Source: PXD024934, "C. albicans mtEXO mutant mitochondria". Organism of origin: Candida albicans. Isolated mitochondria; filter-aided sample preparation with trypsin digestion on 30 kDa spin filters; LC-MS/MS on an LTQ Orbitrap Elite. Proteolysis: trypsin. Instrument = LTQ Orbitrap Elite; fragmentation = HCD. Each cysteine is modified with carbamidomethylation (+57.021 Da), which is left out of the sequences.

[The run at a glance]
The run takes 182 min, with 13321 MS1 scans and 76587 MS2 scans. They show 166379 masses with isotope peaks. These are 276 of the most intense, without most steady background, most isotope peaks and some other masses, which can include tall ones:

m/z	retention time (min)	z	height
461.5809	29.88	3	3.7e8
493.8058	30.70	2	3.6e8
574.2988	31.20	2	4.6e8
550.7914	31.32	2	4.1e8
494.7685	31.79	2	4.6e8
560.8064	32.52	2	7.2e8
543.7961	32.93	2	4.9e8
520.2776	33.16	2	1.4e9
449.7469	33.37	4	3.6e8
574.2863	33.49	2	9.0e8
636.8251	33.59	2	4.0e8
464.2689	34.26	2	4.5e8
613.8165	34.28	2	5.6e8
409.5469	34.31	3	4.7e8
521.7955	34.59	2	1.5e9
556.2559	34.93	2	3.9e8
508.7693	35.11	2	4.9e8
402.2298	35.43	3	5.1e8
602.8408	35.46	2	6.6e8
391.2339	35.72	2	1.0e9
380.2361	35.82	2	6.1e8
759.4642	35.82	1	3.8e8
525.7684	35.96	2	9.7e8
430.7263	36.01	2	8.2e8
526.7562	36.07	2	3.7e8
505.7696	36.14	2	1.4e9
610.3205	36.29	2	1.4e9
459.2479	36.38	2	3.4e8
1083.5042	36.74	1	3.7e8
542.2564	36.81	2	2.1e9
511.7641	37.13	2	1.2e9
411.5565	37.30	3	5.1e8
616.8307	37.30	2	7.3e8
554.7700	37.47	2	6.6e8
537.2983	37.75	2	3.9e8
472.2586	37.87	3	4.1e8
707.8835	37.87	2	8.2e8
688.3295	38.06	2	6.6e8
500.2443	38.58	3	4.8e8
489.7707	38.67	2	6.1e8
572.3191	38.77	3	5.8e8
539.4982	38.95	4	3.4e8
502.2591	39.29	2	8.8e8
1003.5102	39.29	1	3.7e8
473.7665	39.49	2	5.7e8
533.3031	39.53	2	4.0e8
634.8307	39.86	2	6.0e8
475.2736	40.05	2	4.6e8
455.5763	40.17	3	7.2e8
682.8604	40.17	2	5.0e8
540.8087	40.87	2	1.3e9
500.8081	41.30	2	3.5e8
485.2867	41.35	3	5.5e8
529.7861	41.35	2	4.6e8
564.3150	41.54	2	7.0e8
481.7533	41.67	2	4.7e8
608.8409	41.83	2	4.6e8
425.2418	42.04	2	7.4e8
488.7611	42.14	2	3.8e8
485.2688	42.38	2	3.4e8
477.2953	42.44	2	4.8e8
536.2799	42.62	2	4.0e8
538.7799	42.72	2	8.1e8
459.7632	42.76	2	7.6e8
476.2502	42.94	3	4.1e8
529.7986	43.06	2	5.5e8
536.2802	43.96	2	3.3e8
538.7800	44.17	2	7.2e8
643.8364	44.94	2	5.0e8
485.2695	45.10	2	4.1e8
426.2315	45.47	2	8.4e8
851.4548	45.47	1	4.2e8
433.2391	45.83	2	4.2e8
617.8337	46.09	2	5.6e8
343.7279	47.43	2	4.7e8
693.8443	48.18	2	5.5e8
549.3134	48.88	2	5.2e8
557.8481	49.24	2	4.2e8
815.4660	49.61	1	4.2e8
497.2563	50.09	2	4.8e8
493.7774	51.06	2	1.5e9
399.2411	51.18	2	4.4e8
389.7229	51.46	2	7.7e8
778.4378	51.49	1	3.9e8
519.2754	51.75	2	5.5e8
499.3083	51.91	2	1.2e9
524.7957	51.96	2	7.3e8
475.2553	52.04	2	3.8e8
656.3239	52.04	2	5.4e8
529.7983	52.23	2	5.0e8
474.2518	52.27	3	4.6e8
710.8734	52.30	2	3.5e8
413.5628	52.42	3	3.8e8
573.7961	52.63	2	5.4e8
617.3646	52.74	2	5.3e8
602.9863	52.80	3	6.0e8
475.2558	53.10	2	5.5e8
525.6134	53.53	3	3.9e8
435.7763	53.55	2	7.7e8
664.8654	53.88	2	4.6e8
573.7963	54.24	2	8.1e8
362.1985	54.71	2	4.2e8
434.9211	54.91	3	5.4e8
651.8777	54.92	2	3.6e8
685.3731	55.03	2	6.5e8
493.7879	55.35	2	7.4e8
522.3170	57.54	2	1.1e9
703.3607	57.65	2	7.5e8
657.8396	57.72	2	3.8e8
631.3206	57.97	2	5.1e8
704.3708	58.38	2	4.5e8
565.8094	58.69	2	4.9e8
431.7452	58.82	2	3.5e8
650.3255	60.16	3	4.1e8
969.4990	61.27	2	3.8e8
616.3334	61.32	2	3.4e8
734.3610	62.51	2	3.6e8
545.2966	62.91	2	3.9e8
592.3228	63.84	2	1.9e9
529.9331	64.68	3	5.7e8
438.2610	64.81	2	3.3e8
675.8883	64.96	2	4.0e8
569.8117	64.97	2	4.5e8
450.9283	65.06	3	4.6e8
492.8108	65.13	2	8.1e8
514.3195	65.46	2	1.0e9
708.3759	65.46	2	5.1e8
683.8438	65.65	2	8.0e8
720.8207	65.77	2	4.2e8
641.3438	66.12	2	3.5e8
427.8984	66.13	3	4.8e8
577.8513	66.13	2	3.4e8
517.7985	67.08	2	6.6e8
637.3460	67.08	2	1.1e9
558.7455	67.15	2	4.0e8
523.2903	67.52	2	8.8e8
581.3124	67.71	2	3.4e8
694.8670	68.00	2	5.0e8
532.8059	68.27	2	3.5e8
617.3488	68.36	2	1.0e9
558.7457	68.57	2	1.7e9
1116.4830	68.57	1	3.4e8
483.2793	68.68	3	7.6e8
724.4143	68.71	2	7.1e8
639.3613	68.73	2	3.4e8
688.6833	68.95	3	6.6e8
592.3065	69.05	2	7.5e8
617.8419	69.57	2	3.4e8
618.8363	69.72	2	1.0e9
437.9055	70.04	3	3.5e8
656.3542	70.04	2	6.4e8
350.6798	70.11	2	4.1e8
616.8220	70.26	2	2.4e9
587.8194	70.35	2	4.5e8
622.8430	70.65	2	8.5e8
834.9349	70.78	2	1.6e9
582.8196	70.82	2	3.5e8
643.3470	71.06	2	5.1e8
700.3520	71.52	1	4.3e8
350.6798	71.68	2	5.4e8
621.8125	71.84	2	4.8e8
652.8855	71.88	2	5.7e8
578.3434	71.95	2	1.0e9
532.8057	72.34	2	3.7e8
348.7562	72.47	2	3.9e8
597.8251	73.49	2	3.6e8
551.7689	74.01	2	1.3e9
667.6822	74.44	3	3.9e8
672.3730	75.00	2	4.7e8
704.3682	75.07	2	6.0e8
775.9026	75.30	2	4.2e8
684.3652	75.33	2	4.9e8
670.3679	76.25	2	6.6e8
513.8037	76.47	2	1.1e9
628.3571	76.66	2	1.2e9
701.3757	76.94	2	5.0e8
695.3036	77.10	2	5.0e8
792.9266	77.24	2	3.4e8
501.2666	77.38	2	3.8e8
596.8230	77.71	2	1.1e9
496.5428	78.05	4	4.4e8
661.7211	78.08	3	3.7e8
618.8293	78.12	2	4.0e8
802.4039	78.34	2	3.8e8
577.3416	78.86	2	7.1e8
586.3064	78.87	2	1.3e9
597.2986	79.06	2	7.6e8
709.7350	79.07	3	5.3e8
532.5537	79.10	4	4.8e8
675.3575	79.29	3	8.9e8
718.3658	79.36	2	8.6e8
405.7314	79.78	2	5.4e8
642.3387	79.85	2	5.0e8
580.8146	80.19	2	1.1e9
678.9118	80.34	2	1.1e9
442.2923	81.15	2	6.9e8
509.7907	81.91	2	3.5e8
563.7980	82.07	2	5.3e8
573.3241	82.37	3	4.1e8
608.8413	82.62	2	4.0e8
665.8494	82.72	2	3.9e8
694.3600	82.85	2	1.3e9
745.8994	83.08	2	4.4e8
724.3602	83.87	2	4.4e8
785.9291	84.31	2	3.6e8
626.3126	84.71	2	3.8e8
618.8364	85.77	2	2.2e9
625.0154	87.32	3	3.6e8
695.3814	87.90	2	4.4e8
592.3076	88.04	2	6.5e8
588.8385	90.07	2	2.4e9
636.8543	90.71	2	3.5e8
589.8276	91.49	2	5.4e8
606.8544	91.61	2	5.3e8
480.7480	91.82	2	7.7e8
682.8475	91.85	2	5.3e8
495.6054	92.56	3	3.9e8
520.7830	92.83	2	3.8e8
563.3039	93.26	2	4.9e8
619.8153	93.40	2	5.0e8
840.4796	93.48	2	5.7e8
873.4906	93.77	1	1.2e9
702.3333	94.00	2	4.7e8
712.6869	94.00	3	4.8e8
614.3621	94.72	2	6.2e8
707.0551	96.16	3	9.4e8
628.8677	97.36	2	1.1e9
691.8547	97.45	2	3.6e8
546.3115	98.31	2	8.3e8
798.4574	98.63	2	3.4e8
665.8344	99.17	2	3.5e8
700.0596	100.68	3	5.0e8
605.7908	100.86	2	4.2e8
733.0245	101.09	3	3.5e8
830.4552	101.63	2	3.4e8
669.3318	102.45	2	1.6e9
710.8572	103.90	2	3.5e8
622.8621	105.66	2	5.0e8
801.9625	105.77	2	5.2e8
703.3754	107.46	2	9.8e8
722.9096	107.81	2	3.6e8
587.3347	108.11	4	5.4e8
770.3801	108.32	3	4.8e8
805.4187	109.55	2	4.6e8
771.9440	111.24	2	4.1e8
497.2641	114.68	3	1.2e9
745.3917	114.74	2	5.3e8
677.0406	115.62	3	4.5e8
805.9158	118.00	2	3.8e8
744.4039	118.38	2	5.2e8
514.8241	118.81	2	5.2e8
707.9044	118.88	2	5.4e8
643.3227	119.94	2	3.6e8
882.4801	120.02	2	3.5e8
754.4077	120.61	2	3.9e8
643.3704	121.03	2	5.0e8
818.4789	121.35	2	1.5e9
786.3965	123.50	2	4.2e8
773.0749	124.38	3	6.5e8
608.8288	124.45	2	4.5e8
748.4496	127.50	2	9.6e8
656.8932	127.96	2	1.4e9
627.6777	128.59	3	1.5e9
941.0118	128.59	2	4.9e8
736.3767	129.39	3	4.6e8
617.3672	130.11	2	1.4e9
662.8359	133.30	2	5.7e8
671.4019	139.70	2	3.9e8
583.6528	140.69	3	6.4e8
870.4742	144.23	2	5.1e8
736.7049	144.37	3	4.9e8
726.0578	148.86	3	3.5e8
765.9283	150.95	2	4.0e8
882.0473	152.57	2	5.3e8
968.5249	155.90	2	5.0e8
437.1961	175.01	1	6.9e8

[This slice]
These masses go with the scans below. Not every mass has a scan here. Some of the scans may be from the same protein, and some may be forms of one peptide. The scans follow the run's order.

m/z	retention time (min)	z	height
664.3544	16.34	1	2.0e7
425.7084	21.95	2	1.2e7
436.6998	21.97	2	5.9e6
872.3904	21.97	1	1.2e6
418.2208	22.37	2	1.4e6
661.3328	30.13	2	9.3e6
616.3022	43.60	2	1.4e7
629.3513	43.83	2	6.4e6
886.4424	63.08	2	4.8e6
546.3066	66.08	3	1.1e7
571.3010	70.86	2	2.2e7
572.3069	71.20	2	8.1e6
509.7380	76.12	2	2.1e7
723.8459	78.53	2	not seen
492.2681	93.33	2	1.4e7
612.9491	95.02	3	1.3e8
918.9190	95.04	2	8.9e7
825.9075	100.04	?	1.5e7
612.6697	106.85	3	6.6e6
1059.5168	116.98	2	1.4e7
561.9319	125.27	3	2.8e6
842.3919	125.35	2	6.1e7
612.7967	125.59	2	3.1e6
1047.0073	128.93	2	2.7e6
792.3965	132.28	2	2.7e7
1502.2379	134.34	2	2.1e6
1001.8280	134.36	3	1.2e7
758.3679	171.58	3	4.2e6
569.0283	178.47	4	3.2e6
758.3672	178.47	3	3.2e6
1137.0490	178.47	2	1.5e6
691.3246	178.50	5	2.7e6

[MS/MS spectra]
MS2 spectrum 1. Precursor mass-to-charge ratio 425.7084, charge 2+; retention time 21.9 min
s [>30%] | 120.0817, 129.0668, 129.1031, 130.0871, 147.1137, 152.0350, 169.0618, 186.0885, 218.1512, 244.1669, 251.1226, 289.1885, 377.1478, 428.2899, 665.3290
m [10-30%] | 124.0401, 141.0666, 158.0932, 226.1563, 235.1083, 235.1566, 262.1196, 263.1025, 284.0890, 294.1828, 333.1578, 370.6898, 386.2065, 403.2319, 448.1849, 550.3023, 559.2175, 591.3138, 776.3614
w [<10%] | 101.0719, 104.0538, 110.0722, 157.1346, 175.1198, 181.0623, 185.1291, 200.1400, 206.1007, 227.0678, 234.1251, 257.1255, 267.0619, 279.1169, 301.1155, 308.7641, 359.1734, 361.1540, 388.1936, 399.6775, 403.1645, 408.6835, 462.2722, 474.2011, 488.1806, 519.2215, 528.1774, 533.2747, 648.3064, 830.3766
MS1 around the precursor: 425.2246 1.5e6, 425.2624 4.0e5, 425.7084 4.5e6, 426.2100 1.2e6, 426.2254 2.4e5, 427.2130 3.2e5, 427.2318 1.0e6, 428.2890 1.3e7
Peak assignments:
y1	147.1137
y2	218.1512
y3	289.1885
y4	403.2319
y5	550.3023
y6	665.3290
b2	186.0885
b3	301.1155
b4	448.1849
y1-H2O	129.1031
y1-NH3	130.0871
y2-H2O	200.1400
y4-NH3	386.2065
y5-NH3	533.2747
y6-NH3	648.3064
y7-NH3	776.3614
y7-H2O 2+	388.1936
b2-NH3	169.0618
b3-NH3	284.0890
a2	158.0932
int(FN-CO)	234.1251
int(DF-CO)	235.1083
int(NAA)	257.1255
int(FN)	262.1196
int(DF)	263.1025
int(FNA)	333.1578
int(DFN)	377.1478
immonium Q	101.0719
immonium F	120.0817
Putative peptide: GQDFNAAK (prob. 99%)
From: Succinate dehydrogenase [ubiquinone] flavoprotein subunit, mitochondrial (SDH12, Q5A1E8)

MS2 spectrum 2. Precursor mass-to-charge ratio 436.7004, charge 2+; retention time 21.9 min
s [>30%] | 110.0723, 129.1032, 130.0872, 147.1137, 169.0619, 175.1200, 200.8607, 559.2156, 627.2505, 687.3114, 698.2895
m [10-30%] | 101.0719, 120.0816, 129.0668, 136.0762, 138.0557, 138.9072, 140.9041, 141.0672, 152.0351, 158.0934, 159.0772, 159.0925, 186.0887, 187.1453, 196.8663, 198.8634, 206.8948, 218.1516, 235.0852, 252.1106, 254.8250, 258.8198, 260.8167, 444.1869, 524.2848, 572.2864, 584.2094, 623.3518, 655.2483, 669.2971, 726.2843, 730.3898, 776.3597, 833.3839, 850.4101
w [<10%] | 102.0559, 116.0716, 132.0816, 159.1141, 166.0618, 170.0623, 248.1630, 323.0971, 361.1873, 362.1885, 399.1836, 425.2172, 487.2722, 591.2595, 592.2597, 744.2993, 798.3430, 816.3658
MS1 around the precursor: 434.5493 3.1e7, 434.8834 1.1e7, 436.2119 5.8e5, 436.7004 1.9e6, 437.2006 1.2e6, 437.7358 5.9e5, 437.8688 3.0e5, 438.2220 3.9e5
Relative to scan 1, this peptide measures about 21.98 Da heavier. Shared peaks include scan 1's b2, y1 and y2. Moved by the same mass: that scan's b3 to 323.0971, y6 to 687.3114.
Peak assignments:
y1	147.1137
y2	218.1516
y6	687.3114
b2	186.0887
b3	323.0971
b5	584.2094
b6	655.2483
b7	726.2843
y1-H2O	129.1032
y1-NH3	130.0872
y6-H2O	669.2971
y7-NH3	798.3430
y7-H2O 2+	399.1836
b2-NH3	169.0619
a2	158.0934
a6	627.2505
a7	698.2895
immonium Q	101.0719
immonium F	120.0816
Putative peptide: GQDFNAAK with a sodium ion in place of a proton (+21.982 Da) (unlocalised) (prob. 90%)
From: Succinate dehydrogenase [ubiquinone] flavoprotein subunit, mitochondrial (SDH12, Q5A1E8)

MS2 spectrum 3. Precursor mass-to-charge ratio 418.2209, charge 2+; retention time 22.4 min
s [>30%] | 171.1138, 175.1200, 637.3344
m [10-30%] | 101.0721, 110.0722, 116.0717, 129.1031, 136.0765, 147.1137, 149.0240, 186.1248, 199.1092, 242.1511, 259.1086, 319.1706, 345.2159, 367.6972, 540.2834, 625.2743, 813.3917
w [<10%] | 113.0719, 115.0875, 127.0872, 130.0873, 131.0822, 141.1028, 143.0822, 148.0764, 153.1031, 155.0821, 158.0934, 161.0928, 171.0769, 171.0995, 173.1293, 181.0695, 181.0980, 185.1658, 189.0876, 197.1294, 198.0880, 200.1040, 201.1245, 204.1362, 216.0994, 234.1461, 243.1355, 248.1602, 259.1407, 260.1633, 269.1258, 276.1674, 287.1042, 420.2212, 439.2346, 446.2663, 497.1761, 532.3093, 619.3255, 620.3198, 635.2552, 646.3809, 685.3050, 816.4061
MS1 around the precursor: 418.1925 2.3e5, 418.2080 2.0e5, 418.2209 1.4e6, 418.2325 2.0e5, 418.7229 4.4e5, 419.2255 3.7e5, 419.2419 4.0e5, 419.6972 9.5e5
Peak assignments:
y1	175.1200
y2	276.1674
y3	439.2346
y4	540.2834
y5	637.3344
y5 2+	319.1706
y6 2+	367.6972
b2	199.1092
y1-NH3	158.0934
y2-NH3	259.1407
y5-H2O	619.3255
b2-H2O	181.0980
a2	171.1138
immonium Y	136.0765
Putative peptide: TPPTYTR (prob. 99%)
From: V-type proton ATPase subunit a (VPH1, Q59R99)

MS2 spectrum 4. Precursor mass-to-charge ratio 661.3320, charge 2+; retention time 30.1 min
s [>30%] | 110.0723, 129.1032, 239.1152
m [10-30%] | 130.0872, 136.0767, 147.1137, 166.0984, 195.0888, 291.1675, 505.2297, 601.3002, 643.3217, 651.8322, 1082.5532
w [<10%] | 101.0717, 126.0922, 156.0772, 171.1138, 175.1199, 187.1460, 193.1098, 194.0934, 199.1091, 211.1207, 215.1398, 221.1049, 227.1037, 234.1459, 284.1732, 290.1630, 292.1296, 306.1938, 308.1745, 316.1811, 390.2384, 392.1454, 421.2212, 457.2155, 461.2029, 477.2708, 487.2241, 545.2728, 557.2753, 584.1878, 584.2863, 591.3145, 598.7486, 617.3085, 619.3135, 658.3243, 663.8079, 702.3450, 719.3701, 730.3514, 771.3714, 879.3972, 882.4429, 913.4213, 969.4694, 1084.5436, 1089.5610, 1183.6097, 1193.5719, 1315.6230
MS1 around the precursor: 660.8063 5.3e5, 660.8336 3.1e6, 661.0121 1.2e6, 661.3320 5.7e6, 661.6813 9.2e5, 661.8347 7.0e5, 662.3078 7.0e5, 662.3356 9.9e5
Peak assignments:
y1	147.1137
y2	234.1459
y3	291.1675
y4	390.2384
y5	477.2708
y6	591.3145
y7	719.3701
y8	882.4429
y9	969.4694
y10	1082.5532
y11	1183.6097
b2	239.1152
b6	730.3514
y1-H2O	129.1032
y1-NH3	130.0872
y7-NH3	702.3450
b2-H2O	221.1049
b4-H2O	421.2212
b5-H2O	584.2863
b8-H2O	913.4213
b8-H2O 2+	457.2155
a2	211.1207
p-H2O 2+	651.8322
int(TL-CO)	187.1460
int(TL)	215.1398
int(YQ)	292.1296
immonium Q	101.0717
immonium H	110.0723
immonium Y	136.0767
Putative peptide: HTLSYQNSVGSK at M+1 (prob. 99%)
From: a variant or close relative of Succinate dehydrogenase [ubiquinone] flavoprotein subunit, mitochondrial (SDH12, Q5A1E8)

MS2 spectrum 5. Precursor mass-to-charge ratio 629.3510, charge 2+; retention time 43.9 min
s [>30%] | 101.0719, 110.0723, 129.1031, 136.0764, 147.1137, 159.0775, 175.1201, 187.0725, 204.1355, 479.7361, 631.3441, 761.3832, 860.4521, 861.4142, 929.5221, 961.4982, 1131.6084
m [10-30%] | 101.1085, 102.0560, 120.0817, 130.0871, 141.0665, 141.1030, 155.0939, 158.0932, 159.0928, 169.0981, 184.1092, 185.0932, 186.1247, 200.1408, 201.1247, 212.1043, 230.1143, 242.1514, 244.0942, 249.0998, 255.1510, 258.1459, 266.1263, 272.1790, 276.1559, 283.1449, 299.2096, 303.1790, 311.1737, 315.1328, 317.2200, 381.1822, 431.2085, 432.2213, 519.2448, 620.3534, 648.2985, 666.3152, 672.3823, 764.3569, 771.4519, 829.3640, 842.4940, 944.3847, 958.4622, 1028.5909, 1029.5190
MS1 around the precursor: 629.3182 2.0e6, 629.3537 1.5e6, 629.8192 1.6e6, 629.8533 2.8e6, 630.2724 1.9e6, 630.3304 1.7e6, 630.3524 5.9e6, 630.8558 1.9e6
Peak assignments:
y1	175.1201
y6	672.3823
y7	771.4519
y8	842.4940
y9	929.5221
y10	1028.5909
b2	230.1143
y1-NH3	158.0932
b2-H2O	212.1043
b3-H2O	311.1737
a1	101.0719
p-H2O 2+	620.3534
Putative peptide: QTVSAVNAQAIR (prob. 99%)
From: GYF domain-containing protein (CAALFM_C406680CA, A0A1D8PMM2)

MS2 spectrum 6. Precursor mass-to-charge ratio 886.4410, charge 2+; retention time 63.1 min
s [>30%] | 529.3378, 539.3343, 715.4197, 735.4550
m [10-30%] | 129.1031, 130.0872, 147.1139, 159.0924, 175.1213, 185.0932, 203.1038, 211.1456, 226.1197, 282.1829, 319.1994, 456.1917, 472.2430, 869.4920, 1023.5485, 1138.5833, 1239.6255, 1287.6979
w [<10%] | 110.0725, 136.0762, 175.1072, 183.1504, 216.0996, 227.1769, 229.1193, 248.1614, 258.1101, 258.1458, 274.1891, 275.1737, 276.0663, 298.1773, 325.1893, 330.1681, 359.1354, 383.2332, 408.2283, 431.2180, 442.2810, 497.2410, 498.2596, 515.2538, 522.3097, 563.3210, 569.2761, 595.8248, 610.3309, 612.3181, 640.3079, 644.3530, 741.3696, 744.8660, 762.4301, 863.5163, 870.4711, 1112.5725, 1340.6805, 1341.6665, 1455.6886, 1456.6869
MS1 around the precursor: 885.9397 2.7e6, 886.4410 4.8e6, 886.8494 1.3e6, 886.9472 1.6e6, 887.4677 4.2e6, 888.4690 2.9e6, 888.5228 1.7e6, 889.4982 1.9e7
Peak assignments:
y1	175.1213
y2	274.1891
y4	442.2810
y5	539.3343
y7	735.4550
y8	863.5163
y9	1023.5485
y10	1138.5833
y11	1239.6255
y12	1340.6805
y13	1455.6886
b2	203.1038
b4	431.2180
y5-NH3	522.3097
b2-H2O	185.0932
b3-H2O	298.1773
a2	175.1072
int(QPV)	325.1893
int(TLD)	330.1681
y13 isotope	1456.6869
Putative peptide: TTLDTTDCQPVPPAVR at M+1 (prob. 99%)
From: a variant or close relative of Succinate dehydrogenase [ubiquinone] flavoprotein subunit, mitochondrial (SDH12, Q5A1E8)

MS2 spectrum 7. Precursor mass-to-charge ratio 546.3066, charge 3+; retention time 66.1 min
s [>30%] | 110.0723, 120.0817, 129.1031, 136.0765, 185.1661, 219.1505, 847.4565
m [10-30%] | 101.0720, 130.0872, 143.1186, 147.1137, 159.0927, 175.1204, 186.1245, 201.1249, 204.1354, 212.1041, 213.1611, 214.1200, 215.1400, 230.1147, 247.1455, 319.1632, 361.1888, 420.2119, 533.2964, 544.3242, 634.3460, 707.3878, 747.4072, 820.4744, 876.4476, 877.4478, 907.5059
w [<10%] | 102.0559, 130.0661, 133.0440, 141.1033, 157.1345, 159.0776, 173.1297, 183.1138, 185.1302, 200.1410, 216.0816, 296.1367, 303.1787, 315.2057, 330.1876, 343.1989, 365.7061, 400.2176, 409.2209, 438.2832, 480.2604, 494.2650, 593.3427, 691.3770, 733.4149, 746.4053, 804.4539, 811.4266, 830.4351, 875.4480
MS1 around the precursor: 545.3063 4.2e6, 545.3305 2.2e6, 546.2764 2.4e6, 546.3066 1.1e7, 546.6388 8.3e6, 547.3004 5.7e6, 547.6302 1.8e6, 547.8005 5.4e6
Peak assignments:
y1	175.1204
y5	544.3242
y6	707.3878
y7	820.4744
y8	907.5059
b2	159.0776
b3	296.1367
b5	480.2604
b6	593.3427
b7 2+	365.7061
b8 2+	409.2209
b8-H2O 2+	400.2176
immonium Q	101.0720
immonium H	110.0723
immonium Y	136.0765
Putative peptide: TGHALLHSLYGQALR (prob. 99%)
From: a variant or close relative of Succinate dehydrogenase [ubiquinone] flavoprotein subunit, mitochondrial (SDH12, Q5A1E8)

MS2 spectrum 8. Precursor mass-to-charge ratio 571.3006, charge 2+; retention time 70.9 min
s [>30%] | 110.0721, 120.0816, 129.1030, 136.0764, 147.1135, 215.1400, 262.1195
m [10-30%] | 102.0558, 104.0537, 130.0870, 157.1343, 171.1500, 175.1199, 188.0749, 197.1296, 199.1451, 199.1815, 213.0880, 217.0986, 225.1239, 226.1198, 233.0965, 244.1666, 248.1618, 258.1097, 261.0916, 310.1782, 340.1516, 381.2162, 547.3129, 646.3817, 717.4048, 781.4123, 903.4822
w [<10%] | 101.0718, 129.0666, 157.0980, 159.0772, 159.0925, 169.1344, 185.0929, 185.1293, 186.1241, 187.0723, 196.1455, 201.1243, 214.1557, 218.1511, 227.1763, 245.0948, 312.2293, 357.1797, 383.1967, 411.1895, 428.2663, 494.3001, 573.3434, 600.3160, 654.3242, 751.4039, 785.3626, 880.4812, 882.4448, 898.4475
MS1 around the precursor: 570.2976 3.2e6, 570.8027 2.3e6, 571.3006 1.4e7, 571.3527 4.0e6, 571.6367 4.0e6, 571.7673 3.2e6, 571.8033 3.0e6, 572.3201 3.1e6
Peak assignments:
y1	147.1135
y2	218.1511
y3	381.2162
y4	494.3001
y7	781.4123
y8	880.4812
b2	262.1195
y1-H2O	129.1030
y1-NH3	130.0870
y2-NH3	201.1243
b2-NH3	245.0948
immonium E	102.0558
immonium F	120.0816
immonium Y	136.0764
Putative peptide: FNVGETIYAK (prob. 99%)
From: V-type proton ATPase subunit a (VPH1, Q59R99)

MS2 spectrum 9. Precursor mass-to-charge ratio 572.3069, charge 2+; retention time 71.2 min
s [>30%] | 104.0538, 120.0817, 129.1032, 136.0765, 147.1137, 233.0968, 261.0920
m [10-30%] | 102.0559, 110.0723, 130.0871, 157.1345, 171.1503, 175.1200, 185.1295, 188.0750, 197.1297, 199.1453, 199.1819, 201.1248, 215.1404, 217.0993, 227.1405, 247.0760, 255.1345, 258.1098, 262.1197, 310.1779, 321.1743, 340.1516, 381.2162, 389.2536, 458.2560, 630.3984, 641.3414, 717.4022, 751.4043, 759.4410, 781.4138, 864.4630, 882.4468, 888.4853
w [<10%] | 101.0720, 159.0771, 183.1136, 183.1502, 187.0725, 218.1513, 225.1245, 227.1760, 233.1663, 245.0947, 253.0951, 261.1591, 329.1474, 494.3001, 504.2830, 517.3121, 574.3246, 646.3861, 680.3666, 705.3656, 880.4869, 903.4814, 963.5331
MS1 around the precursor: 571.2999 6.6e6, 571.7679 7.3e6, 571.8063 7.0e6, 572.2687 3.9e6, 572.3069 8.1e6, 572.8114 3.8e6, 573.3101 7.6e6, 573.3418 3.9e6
Peak assignments:
y1	147.1137
y2	218.1513
y3	381.2162
y4	494.3001
y7	781.4138
y8	880.4869
b2	262.1197
y1-H2O	129.1032
y1-NH3	130.0871
y2-NH3	201.1248
b2-NH3	245.0947
immonium E	102.0559
immonium F	120.0817
immonium Y	136.0765
Putative peptide: FNVGETIYAK at M+2 (prob. 99%)
From: V-type proton ATPase subunit a (VPH1, Q59R99)

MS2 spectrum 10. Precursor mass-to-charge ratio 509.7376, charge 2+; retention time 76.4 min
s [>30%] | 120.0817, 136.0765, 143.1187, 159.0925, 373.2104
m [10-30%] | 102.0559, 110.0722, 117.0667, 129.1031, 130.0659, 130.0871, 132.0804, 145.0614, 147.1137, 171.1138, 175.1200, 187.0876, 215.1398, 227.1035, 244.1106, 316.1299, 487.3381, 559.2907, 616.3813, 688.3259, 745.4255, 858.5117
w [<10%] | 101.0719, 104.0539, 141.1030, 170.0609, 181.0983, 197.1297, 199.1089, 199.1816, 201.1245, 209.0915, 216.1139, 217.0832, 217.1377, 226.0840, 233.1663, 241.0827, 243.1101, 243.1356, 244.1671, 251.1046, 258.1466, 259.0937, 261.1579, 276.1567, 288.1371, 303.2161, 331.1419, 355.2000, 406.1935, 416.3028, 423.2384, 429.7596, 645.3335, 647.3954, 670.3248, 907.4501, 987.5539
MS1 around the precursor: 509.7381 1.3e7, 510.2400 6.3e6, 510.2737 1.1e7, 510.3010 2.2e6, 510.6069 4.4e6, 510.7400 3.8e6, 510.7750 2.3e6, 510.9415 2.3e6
Peak assignments:
y1	147.1137
y2	276.1567
y3	373.2104
y4	559.2907
b2	145.0614
b3	331.1419
y1-H2O	129.1031
y1-NH3	130.0871
y2-H2O	258.1466
y3-H2O	355.2000
y5-H2O	670.3248
a2	117.0667
immonium E	102.0559
immonium W	159.0925
Putative peptide: SGWEWPEK (prob. 99%)
From: V-type proton ATPase subunit a (VPH1, Q59R99)

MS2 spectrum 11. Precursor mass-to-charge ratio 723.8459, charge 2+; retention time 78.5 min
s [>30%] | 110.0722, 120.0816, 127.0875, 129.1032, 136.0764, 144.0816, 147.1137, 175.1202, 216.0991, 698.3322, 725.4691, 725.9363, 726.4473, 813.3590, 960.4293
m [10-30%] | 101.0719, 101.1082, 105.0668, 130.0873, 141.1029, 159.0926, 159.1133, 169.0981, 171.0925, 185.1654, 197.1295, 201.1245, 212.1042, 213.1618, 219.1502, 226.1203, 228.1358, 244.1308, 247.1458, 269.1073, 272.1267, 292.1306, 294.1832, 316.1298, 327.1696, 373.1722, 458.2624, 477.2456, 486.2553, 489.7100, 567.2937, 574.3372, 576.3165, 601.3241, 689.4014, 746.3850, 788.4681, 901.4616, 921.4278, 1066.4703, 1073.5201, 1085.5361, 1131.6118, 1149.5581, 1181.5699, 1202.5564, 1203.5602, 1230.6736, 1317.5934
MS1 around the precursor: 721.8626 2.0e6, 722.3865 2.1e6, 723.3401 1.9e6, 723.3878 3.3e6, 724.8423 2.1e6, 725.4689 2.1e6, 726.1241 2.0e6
Peak assignments:
y1	175.1202
y5	567.2937
y6	698.3322
y7	813.3590
y8	960.4293
y9	1073.5201
y10	1202.5564
y11	1317.5934
b2	244.1308
b3	373.1722
b4	486.2553
b2-H2O	226.1203
a1	101.1082
a4	458.2624
immonium F	120.0816
immonium Y	136.0764
y10 isotope	1203.5602
Putative peptide: KDEIFDMAYTGR at M+1 (prob. 99%)
From: V-type proton ATPase subunit a (VPH1, Q59R99)

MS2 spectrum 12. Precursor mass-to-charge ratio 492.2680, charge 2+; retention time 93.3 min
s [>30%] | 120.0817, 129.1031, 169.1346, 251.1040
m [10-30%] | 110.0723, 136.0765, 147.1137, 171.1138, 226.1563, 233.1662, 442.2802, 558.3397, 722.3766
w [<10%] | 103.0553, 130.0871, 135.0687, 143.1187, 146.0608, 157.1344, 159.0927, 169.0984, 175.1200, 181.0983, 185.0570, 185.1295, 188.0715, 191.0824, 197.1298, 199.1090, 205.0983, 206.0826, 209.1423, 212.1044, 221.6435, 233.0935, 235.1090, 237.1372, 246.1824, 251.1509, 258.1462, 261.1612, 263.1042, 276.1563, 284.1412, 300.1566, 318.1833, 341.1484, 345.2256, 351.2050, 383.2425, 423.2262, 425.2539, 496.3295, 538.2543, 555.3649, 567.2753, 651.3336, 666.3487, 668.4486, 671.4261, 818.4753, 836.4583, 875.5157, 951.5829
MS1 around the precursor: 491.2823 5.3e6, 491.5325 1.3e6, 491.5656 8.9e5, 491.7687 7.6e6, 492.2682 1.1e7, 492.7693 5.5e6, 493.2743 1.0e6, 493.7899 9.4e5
Peak assignments:
y1	147.1137
y2	276.1563
y3	423.2262
y4	538.2543
y5	651.3336
y6	722.3766
b2	261.1612
y1-H2O	129.1031
y1-NH3	130.0871
y2-H2O	258.1462
a2	233.1662
int(AID)	300.1566
immonium F	120.0817
Putative peptide: FIAIDFEK at M+1 (prob. 90%)

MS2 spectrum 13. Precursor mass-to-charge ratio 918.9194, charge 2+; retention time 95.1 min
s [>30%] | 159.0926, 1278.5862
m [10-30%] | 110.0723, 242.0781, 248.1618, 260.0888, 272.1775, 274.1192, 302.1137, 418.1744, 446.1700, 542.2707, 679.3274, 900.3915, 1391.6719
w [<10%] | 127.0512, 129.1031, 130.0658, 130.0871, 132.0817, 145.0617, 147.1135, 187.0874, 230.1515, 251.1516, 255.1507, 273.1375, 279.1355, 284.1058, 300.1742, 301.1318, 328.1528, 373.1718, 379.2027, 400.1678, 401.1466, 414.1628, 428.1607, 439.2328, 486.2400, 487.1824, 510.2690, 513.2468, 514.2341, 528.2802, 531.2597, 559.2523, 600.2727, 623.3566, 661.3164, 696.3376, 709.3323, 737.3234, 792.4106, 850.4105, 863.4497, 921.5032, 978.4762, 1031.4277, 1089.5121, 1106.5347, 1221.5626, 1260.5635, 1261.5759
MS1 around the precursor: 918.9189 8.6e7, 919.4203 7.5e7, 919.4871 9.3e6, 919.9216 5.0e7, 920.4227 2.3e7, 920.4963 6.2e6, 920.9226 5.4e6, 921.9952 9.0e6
Peak assignments:
y1	147.1135
y2	248.1618
y3	379.2027
y4	542.2707
y5	679.3274
y6	792.4106
y7	863.4497
y8	978.4762
y9	1106.5347
y10	1221.5626
y11	1278.5862
y12	1391.6719
y12 2+	696.3376
b2	145.0617
b3	260.0888
b4	446.1700
b5	559.2523
y1-H2O	129.1031
y1-NH3	130.0871
y2-H2O	230.1515
y5-H2O	661.3164
y9-NH3	1089.5121
y11-H2O	1260.5635
b2-H2O	127.0512
b3-H2O	242.0781
b4-H2O	428.1607
a4	418.1744
a5	531.2597
int(IH)	251.1516
int(WL-CO)	272.1775
int(HY-CO)	273.1375
int(DW-CO)	274.1192
int(WL)	300.1742
int(HY)	301.1318
int(DW)	302.1137
immonium H	110.0723
immonium W	159.0926
y11-H2O isotope	1261.5759
Putative peptide: GSDWLGDQDAIHYMTK (prob. 99%)
From: Succinate dehydrogenase [ubiquinone] flavoprotein subunit, mitochondrial (SDH12, Q5A1E8)

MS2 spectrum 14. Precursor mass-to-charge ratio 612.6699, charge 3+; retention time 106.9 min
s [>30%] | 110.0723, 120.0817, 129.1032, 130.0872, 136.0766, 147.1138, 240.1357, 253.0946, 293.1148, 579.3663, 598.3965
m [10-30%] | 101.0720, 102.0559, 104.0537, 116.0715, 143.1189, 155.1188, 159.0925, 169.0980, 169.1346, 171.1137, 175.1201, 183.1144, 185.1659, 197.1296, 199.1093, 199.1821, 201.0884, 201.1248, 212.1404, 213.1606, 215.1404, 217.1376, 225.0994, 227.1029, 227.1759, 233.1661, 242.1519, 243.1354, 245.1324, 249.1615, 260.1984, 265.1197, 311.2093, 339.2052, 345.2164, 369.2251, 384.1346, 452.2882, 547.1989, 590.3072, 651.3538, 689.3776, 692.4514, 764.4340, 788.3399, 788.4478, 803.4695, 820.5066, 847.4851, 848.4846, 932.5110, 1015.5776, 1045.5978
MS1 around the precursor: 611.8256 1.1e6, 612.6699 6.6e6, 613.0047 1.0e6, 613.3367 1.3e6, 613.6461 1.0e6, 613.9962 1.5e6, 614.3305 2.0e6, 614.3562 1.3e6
Peak assignments:
y1	147.1138
y2	260.1984
y6	598.3965
b2	253.0946
b3	384.1346
b4	547.1989
b6	788.3399
y1-H2O	129.1032
y1-NH3	130.0872
a2	225.0994
int(PAA)	240.1357
int(AAV)	242.1519
int(PAAV)	339.2052
int(PAAVL)	452.2882
immonium Q	101.0720
immonium M	104.0537
immonium H	110.0723
immonium Y	136.0766
Putative peptide: DHMYLQLSHLPAAVLK (prob. 90%)
From: a variant or close relative of Succinate dehydrogenase [ubiquinone] flavoprotein subunit, mitochondrial (SDH12, Q5A1E8)

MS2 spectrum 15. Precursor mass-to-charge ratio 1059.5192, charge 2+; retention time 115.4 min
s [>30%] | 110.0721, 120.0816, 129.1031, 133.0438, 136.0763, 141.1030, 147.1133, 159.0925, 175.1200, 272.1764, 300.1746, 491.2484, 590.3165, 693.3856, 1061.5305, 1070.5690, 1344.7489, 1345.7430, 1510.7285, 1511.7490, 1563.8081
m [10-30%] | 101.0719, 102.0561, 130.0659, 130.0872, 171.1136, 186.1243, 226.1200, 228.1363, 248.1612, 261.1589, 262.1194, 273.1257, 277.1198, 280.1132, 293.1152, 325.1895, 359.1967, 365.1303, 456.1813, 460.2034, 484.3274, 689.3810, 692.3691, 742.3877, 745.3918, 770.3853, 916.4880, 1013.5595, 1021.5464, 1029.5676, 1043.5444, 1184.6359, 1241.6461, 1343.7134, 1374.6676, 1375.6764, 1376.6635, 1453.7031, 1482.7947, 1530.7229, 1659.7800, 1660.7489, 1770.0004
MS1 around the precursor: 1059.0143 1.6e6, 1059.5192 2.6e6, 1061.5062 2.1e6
Peak assignments: none
Putative peptide: no reliable match

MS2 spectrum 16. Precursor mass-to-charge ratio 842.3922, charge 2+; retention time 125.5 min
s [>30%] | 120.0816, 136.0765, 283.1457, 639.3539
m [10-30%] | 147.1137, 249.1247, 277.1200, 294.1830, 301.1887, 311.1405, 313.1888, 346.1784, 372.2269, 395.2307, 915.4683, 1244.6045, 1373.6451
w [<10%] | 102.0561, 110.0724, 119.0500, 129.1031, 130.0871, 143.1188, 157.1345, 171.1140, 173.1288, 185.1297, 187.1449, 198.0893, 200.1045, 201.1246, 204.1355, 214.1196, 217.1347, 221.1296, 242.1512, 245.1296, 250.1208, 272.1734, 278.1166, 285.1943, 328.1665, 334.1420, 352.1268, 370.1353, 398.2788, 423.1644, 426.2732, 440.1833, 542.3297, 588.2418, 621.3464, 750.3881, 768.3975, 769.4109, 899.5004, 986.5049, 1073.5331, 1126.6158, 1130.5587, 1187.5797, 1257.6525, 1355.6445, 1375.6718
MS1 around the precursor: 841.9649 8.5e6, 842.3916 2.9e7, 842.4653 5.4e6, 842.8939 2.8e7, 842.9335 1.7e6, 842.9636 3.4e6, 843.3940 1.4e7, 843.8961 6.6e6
Peak assignments:
y1	147.1137
y2	294.1830
y3	395.2307
y5	639.3539
y6	768.3975
y7	915.4683
y8	986.5049
y9	1073.5331
y10	1130.5587
y11	1187.5797
y12	1244.6045
y13	1373.6451
b2	311.1405
b3	440.1833
y1-H2O	129.1031
y1-NH3	130.0871
y5-H2O	621.3464
y6-H2O	750.3881
y13-H2O	1355.6445
a2	283.1457
int(PF-CO)	217.1347
int(FT-CO)	221.1296
int(PF)	245.1296
int(FT)	249.1247
int(FE)	277.1200
int(PFT-H2O)	328.1665
int(FEG)	334.1420
int(PFT)	346.1784
immonium E	102.0561
immonium F	120.0816
immonium Y	136.0765
Putative peptide: YFEGGGSAFEPFTFK (prob. 99%)
From: V-type proton ATPase subunit a (VPH1, Q59R99)
Further peaks fit a co-eluting peptide: LAAGIMGGIDELGIAPGK (2+), giving b2 185.1297, y2 204.1355, y3 301.1887, b4 313.1888, y4 372.2269, b5 426.2732, y6 542.3297, y12 1126.6158, y13 1257.6525

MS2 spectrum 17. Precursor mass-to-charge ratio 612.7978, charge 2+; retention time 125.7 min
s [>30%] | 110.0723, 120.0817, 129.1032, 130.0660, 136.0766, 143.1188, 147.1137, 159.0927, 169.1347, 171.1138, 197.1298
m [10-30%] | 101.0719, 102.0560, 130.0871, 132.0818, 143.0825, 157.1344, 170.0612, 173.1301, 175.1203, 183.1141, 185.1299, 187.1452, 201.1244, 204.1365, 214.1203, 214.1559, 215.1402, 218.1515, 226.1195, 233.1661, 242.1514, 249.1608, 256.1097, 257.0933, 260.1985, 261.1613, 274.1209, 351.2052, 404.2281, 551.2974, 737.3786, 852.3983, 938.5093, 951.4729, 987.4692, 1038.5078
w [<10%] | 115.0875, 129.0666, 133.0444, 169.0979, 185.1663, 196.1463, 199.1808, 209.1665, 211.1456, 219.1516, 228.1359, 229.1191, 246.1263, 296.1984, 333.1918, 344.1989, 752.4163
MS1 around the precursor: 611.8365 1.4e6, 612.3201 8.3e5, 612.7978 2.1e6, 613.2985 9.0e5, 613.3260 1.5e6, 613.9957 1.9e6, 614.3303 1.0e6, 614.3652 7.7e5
Peak assignments:
y1	175.1203
y3	333.1918
y4	404.2281
y5	551.2974
y6	737.3786
y7	852.3983
y8	951.4729
y9	1038.5078
b2	274.1209
b2-H2O	256.1097
a2	246.1263
immonium F	120.0817
immonium W	159.0927
Putative peptide: WSVDWFATGR (prob. 99%)
From: V-type proton ATPase subunit a (VPH1, Q59R99)

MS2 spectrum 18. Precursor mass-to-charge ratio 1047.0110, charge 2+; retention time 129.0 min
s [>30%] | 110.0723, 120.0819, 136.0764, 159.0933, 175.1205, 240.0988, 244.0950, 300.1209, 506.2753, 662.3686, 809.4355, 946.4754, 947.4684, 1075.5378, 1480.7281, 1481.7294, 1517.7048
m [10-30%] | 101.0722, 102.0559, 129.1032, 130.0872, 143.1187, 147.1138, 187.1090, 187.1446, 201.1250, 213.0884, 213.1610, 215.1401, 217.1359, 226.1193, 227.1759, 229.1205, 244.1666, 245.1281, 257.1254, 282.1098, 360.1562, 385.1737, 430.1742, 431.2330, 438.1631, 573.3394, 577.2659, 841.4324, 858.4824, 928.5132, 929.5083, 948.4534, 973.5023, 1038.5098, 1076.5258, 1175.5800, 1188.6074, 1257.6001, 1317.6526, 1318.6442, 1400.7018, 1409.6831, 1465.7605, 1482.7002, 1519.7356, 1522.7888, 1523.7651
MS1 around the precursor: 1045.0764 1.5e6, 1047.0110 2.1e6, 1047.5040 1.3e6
Peak assignments:
y1	175.1205
y4	506.2753
y6	662.3686
y7	809.4355
y9	1075.5378
y10	1188.6074
y11	1317.6526
y12	1480.7281
y2-NH3	245.1281
a1	102.0559
p-NH3 2+	1038.5098
int(PDS-H2O)	282.1098
int(PDS)	300.1209
int(VPFS)	431.2330
immonium H	110.0723
immonium F	120.0819
immonium Y	136.0764
y12 isotope	1481.7294
Putative peptide: EAPDSIYELEHFGVPFSR (prob. 99%)
From: a variant or close relative of Succinate dehydrogenase [ubiquinone] flavoprotein subunit, mitochondrial (SDH12, Q5A1E8)

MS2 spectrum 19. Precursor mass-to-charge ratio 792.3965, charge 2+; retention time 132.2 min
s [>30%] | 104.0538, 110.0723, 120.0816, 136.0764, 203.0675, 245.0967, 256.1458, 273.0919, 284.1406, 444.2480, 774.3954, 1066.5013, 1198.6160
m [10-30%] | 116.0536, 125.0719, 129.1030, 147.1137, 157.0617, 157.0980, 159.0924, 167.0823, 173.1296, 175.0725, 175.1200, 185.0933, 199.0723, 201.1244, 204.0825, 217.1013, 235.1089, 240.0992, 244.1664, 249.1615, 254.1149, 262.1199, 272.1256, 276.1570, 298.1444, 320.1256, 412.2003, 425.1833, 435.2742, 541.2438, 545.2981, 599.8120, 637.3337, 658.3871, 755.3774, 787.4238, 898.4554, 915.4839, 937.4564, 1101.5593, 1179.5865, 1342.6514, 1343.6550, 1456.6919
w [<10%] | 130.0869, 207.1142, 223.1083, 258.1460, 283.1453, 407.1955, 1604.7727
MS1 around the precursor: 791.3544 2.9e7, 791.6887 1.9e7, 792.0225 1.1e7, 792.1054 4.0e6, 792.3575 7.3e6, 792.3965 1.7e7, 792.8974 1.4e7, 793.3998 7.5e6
Peak assignments: none
Putative peptide: none found
Part of the spectrum fits: SDMPSSYFNYIEYHSDFIR (3+), giving y1 175.1200, b2 203.0675, y3 435.2742, y5 637.3337, y7 937.4564, y8 1066.5013, y9 1179.5865, y10 1342.6514, y11 1456.6919

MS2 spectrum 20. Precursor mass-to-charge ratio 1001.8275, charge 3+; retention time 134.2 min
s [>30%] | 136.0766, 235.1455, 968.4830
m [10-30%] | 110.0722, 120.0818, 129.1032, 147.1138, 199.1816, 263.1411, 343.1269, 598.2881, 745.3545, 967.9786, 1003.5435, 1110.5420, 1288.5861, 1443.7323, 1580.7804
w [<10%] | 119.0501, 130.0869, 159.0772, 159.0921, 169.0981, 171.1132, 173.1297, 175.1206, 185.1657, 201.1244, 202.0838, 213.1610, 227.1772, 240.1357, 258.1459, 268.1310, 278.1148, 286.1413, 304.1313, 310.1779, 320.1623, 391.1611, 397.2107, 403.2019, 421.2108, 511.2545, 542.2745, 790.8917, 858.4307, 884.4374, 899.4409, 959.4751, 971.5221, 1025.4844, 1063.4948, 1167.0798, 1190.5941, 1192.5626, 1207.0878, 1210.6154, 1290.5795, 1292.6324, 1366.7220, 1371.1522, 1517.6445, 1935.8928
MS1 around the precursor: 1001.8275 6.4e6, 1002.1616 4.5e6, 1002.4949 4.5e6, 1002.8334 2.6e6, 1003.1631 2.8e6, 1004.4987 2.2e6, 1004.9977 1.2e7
Peak assignments:
y1	147.1138
y2	310.1779
y3	397.2107
y4	511.2545
y5	598.2881
y6	745.3545
y7	858.4307
y8	971.5221
y13	1443.7323
y14	1580.7804
y14 2+	790.8917
y17 2+	967.9786
y18 2+	1025.4844
y20 2+	1110.5420
y21 2+	1167.0798
y22 2+	1210.6154
y25 2+	1371.1522
b2	263.1411
b3	320.1623
b4	421.2108
y1-H2O	129.1032
y1-NH3	130.0869
y17-NH3 2+	959.4751
b4-H2O	403.2019
a2	235.1455
int(GT)	159.0772
int(PA)	169.0981
int(IG)	171.1132
int(SI-CO)	173.1297
int(LL-CO)	199.1816
int(SI)	201.1244
int(SN)	202.0838
int(LL)	227.1772
int(VGT-H2O)	240.1357
int(VGT)	258.1459
int(GLD)	286.1413
immonium H	110.0722
immonium F	120.0818
immonium Y	136.0766
immonium W	159.0921
y17 2+ isotope	968.4830
Putative peptide: YVGTYSIGLDPAWHGTENALLFSNSYK (prob. 99%)
From: V-type proton ATPase subunit a (VPH1, Q59R99)

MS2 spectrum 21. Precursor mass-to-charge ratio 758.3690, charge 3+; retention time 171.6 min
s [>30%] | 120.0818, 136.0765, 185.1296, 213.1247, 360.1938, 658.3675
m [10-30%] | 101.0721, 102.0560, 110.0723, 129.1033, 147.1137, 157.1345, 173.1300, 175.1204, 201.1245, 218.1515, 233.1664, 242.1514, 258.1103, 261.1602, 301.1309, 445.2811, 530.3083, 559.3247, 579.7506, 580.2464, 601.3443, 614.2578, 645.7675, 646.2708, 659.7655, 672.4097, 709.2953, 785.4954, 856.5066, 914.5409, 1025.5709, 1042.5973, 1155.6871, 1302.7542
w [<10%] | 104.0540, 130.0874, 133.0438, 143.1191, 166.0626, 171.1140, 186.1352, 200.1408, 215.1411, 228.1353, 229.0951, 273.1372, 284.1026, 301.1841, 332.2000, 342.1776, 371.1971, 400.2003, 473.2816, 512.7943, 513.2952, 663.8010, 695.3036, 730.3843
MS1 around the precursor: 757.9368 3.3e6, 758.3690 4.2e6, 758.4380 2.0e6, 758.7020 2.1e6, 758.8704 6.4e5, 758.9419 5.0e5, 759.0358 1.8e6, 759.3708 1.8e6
Peak assignments:
y1	175.1204
y5	473.2816
y6	530.3083
y7	601.3443
y8	658.3675
y10	856.5066
b2	301.1309
b3	400.2003
b9 2+	579.7506
b10 2+	659.7655
b11 2+	709.2953
a2	273.1372
int(VGA)	228.1353
int(AGL)	242.1514
immonium E	102.0560
immonium H	110.0723
immonium C(cam)	133.0438
immonium Y	136.0765
Putative peptide: YHVVDHEYDCVVVGAGGAGLR (prob. 99%)
From: Succinate dehydrogenase [ubiquinone] flavoprotein subunit, mitochondrial (SDH12, Q5A1E8)

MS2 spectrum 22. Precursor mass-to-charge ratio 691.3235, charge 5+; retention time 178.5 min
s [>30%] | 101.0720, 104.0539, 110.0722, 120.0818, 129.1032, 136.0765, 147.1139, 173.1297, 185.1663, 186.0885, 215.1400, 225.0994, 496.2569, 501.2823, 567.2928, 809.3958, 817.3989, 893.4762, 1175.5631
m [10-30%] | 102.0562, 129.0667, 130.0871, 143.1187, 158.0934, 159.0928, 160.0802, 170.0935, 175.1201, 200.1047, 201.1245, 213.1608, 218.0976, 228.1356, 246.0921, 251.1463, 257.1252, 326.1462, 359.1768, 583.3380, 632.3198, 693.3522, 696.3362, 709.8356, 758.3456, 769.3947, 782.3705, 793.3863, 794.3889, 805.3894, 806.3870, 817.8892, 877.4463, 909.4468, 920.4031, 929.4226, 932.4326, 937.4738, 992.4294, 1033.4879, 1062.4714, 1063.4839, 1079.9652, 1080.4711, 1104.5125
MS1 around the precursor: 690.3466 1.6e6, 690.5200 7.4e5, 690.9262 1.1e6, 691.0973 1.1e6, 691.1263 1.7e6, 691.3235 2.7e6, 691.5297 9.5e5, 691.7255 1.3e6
Peak assignments:
y1	147.1139
y7	909.4468
y10 2+	709.8356
y17 2+	1079.9652
b2	225.0994
b3	326.1462
b5	496.2569
b6	567.2928
b9	809.3958
y1-H2O	129.1032
y1-NH3	130.0871
y11-H2O 2+	758.3456
y14-NH3 2+	920.4031
int(GGI)	228.1356
int(AQG)	257.1252
immonium Q	101.0720
immonium M	104.0539
immonium H	110.0722
immonium F	120.0818
immonium Y	136.0765
immonium W	159.0928
y17 2+ isotope	1080.4711
Putative peptide: SHTVAAQGGIN(+0.98)AALGNMHADDWHWHFYDTVK at M+2 (prob. 55%); else SHTVAAQGGINAALGN(+0.98)MHADDWHWHFYDTVK at M+2 (prob. 20%); else SHTVAAQ(+0.98)GGINAALGNMHADDWHWHFYDTVK at M+2 (prob. 5%); else SHTVAAQGGINAALGNMHADDWHWHFYDTVK at M+3 (prob. 5%)
Deamidation and a 13C precursor both add about 1 Da.
From: Succinate dehydrogenase [ubiquinone] flavoprotein subunit, mitochondrial (SDH12, Q5A1E8)

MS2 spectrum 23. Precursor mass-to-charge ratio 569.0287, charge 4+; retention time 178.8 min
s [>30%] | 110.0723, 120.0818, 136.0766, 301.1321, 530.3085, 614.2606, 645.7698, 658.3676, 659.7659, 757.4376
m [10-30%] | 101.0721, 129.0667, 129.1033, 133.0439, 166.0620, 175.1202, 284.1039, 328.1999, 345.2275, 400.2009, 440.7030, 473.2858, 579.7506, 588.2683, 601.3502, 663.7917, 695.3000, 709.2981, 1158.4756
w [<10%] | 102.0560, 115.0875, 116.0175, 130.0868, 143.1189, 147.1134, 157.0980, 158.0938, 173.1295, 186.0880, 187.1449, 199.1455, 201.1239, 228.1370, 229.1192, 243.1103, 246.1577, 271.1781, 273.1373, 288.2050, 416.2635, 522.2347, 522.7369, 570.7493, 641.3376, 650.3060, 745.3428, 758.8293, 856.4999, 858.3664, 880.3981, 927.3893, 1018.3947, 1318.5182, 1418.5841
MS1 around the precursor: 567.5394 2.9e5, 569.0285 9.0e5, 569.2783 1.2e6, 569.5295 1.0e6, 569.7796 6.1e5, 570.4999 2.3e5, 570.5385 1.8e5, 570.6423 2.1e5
The same neutral mass as scan 21, in a different charge state, but 7 min later. Recurring here: that scan's b10 2+, b11 2+, y1, y5, y6, y7, y8 and y10.
Peak assignments:
y1	175.1202
y2	288.2050
y3	345.2275
y4	416.2635
y5	473.2858
y6	530.3085
y7	601.3502
y8	658.3676
y9	757.4376
y10	856.4999
b2	301.1321
b3	400.2009
b7	880.3981
b7 2+	440.7030
b8 2+	522.2347
b9 2+	579.7506
b10	1318.5182
b10 2+	659.7659
b11 2+	709.2981
b12 2+	758.8293
y1-NH3	158.0938
y2-NH3	271.1781
y3-NH3	328.1999
y8-NH3	641.3376
b9-H2O 2+	570.7493
a2	273.1373
int(GA-CO)	101.0721
int(GA)	129.0667
int(VG-CO)	129.1033
int(VG)	157.0980
int(GAG)	186.0880
int(VV)	199.1455
int(VGA)	228.1370
int(GAGG)	243.1103
immonium E	102.0560
immonium H	110.0723
immonium C(cam)	133.0439
immonium Y	136.0766
b8 2+ isotope	522.7369
Putative peptide: YHVVDHEYDCVVVGAGGAGLR (prob. 99%)
From: Succinate dehydrogenase [ubiquinone] flavoprotein subunit, mitochondrial (SDH12, Q5A1E8)

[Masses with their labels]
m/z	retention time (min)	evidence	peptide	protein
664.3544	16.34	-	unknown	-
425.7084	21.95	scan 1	GQDFNAAK	SDH12
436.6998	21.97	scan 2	GQDFNAAK with a sodium ion in place of a proton (+21.982 Da) (unlocalised)	SDH12
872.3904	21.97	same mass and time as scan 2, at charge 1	GQDFNAAK, carrying a sodium ion in place of a proton (+21.982 Da) at an undetermined site	SDH12
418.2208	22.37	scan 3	TPPTYTR	VPH1
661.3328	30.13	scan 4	HTLSYQNSVGSK at M+1	a variant or close relative of SDH12
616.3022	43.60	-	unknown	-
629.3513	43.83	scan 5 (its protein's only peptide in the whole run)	QTVSAVNAQAIR	GYF domain-containing protein (A0A1D8PMM2) (rests on one peptide)
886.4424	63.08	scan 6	TTLDTTDCQPVPPAVR at M+1	a variant or close relative of SDH12
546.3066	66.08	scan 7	TGHALLHSLYGQALR	a variant or close relative of SDH12
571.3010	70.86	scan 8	FNVGETIYAK	VPH1
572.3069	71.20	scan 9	FNVGETIYAK at M+2	VPH1
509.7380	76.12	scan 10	SGWEWPEK	VPH1
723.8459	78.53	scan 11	KDEIFDMAYTGR at M+1	VPH1
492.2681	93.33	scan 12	FIAIDFEK at M+1	-
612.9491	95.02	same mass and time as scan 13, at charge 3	GSDWLGDQDAIHYMTK	SDH12
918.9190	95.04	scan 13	GSDWLGDQDAIHYMTK	SDH12
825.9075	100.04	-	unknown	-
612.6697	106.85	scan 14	DHMYLQLSHLPAAVLK	a variant or close relative of SDH12
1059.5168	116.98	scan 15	unknown	-
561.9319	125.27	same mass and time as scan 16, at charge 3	YFEGGGSAFEPFTFK	VPH1
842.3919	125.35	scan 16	YFEGGGSAFEPFTFK	VPH1
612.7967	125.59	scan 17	WSVDWFATGR	VPH1
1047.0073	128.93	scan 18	EAPDSIYELEHFGVPFSR	a variant or close relative of SDH12
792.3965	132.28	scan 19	unknown	-
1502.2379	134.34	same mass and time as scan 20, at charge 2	YVGTYSIGLDPAWHGTENALLFSNSYK	VPH1
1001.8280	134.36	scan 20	YVGTYSIGLDPAWHGTENALLFSNSYK	VPH1
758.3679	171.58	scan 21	YHVVDHEYDCVVVGAGGAGLR	SDH12
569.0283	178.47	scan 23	YHVVDHEYDCVVVGAGGAGLR	SDH12
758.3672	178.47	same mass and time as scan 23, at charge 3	YHVVDHEYDCVVVGAGGAGLR	SDH12
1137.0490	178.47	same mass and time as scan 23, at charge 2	YHVVDHEYDCVVVGAGGAGLR	SDH12
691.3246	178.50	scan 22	SHTVAAQGGIN(+0.98)AALGNMHADDWHWHFYDTVK at M+2 (uncertain)	SDH12

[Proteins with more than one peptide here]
- Scans 1, 2, 4, 6, 7, 13, 14, 18, 21, 22 and 23: 9 peptides of Succinate dehydrogenase [ubiquinone] flavoprotein subunit, mitochondrial (SDH12, Q5A1E8) or of its close relatives.
- Scans 3, 8, 9, 10, 11, 16, 17 and 20: 7 peptides of V-type proton ATPase subunit a (VPH1, Q59R99). These scans cover residues 370-376, 445-456, 486-530, 588-597 and 800-814 of its 821 residues.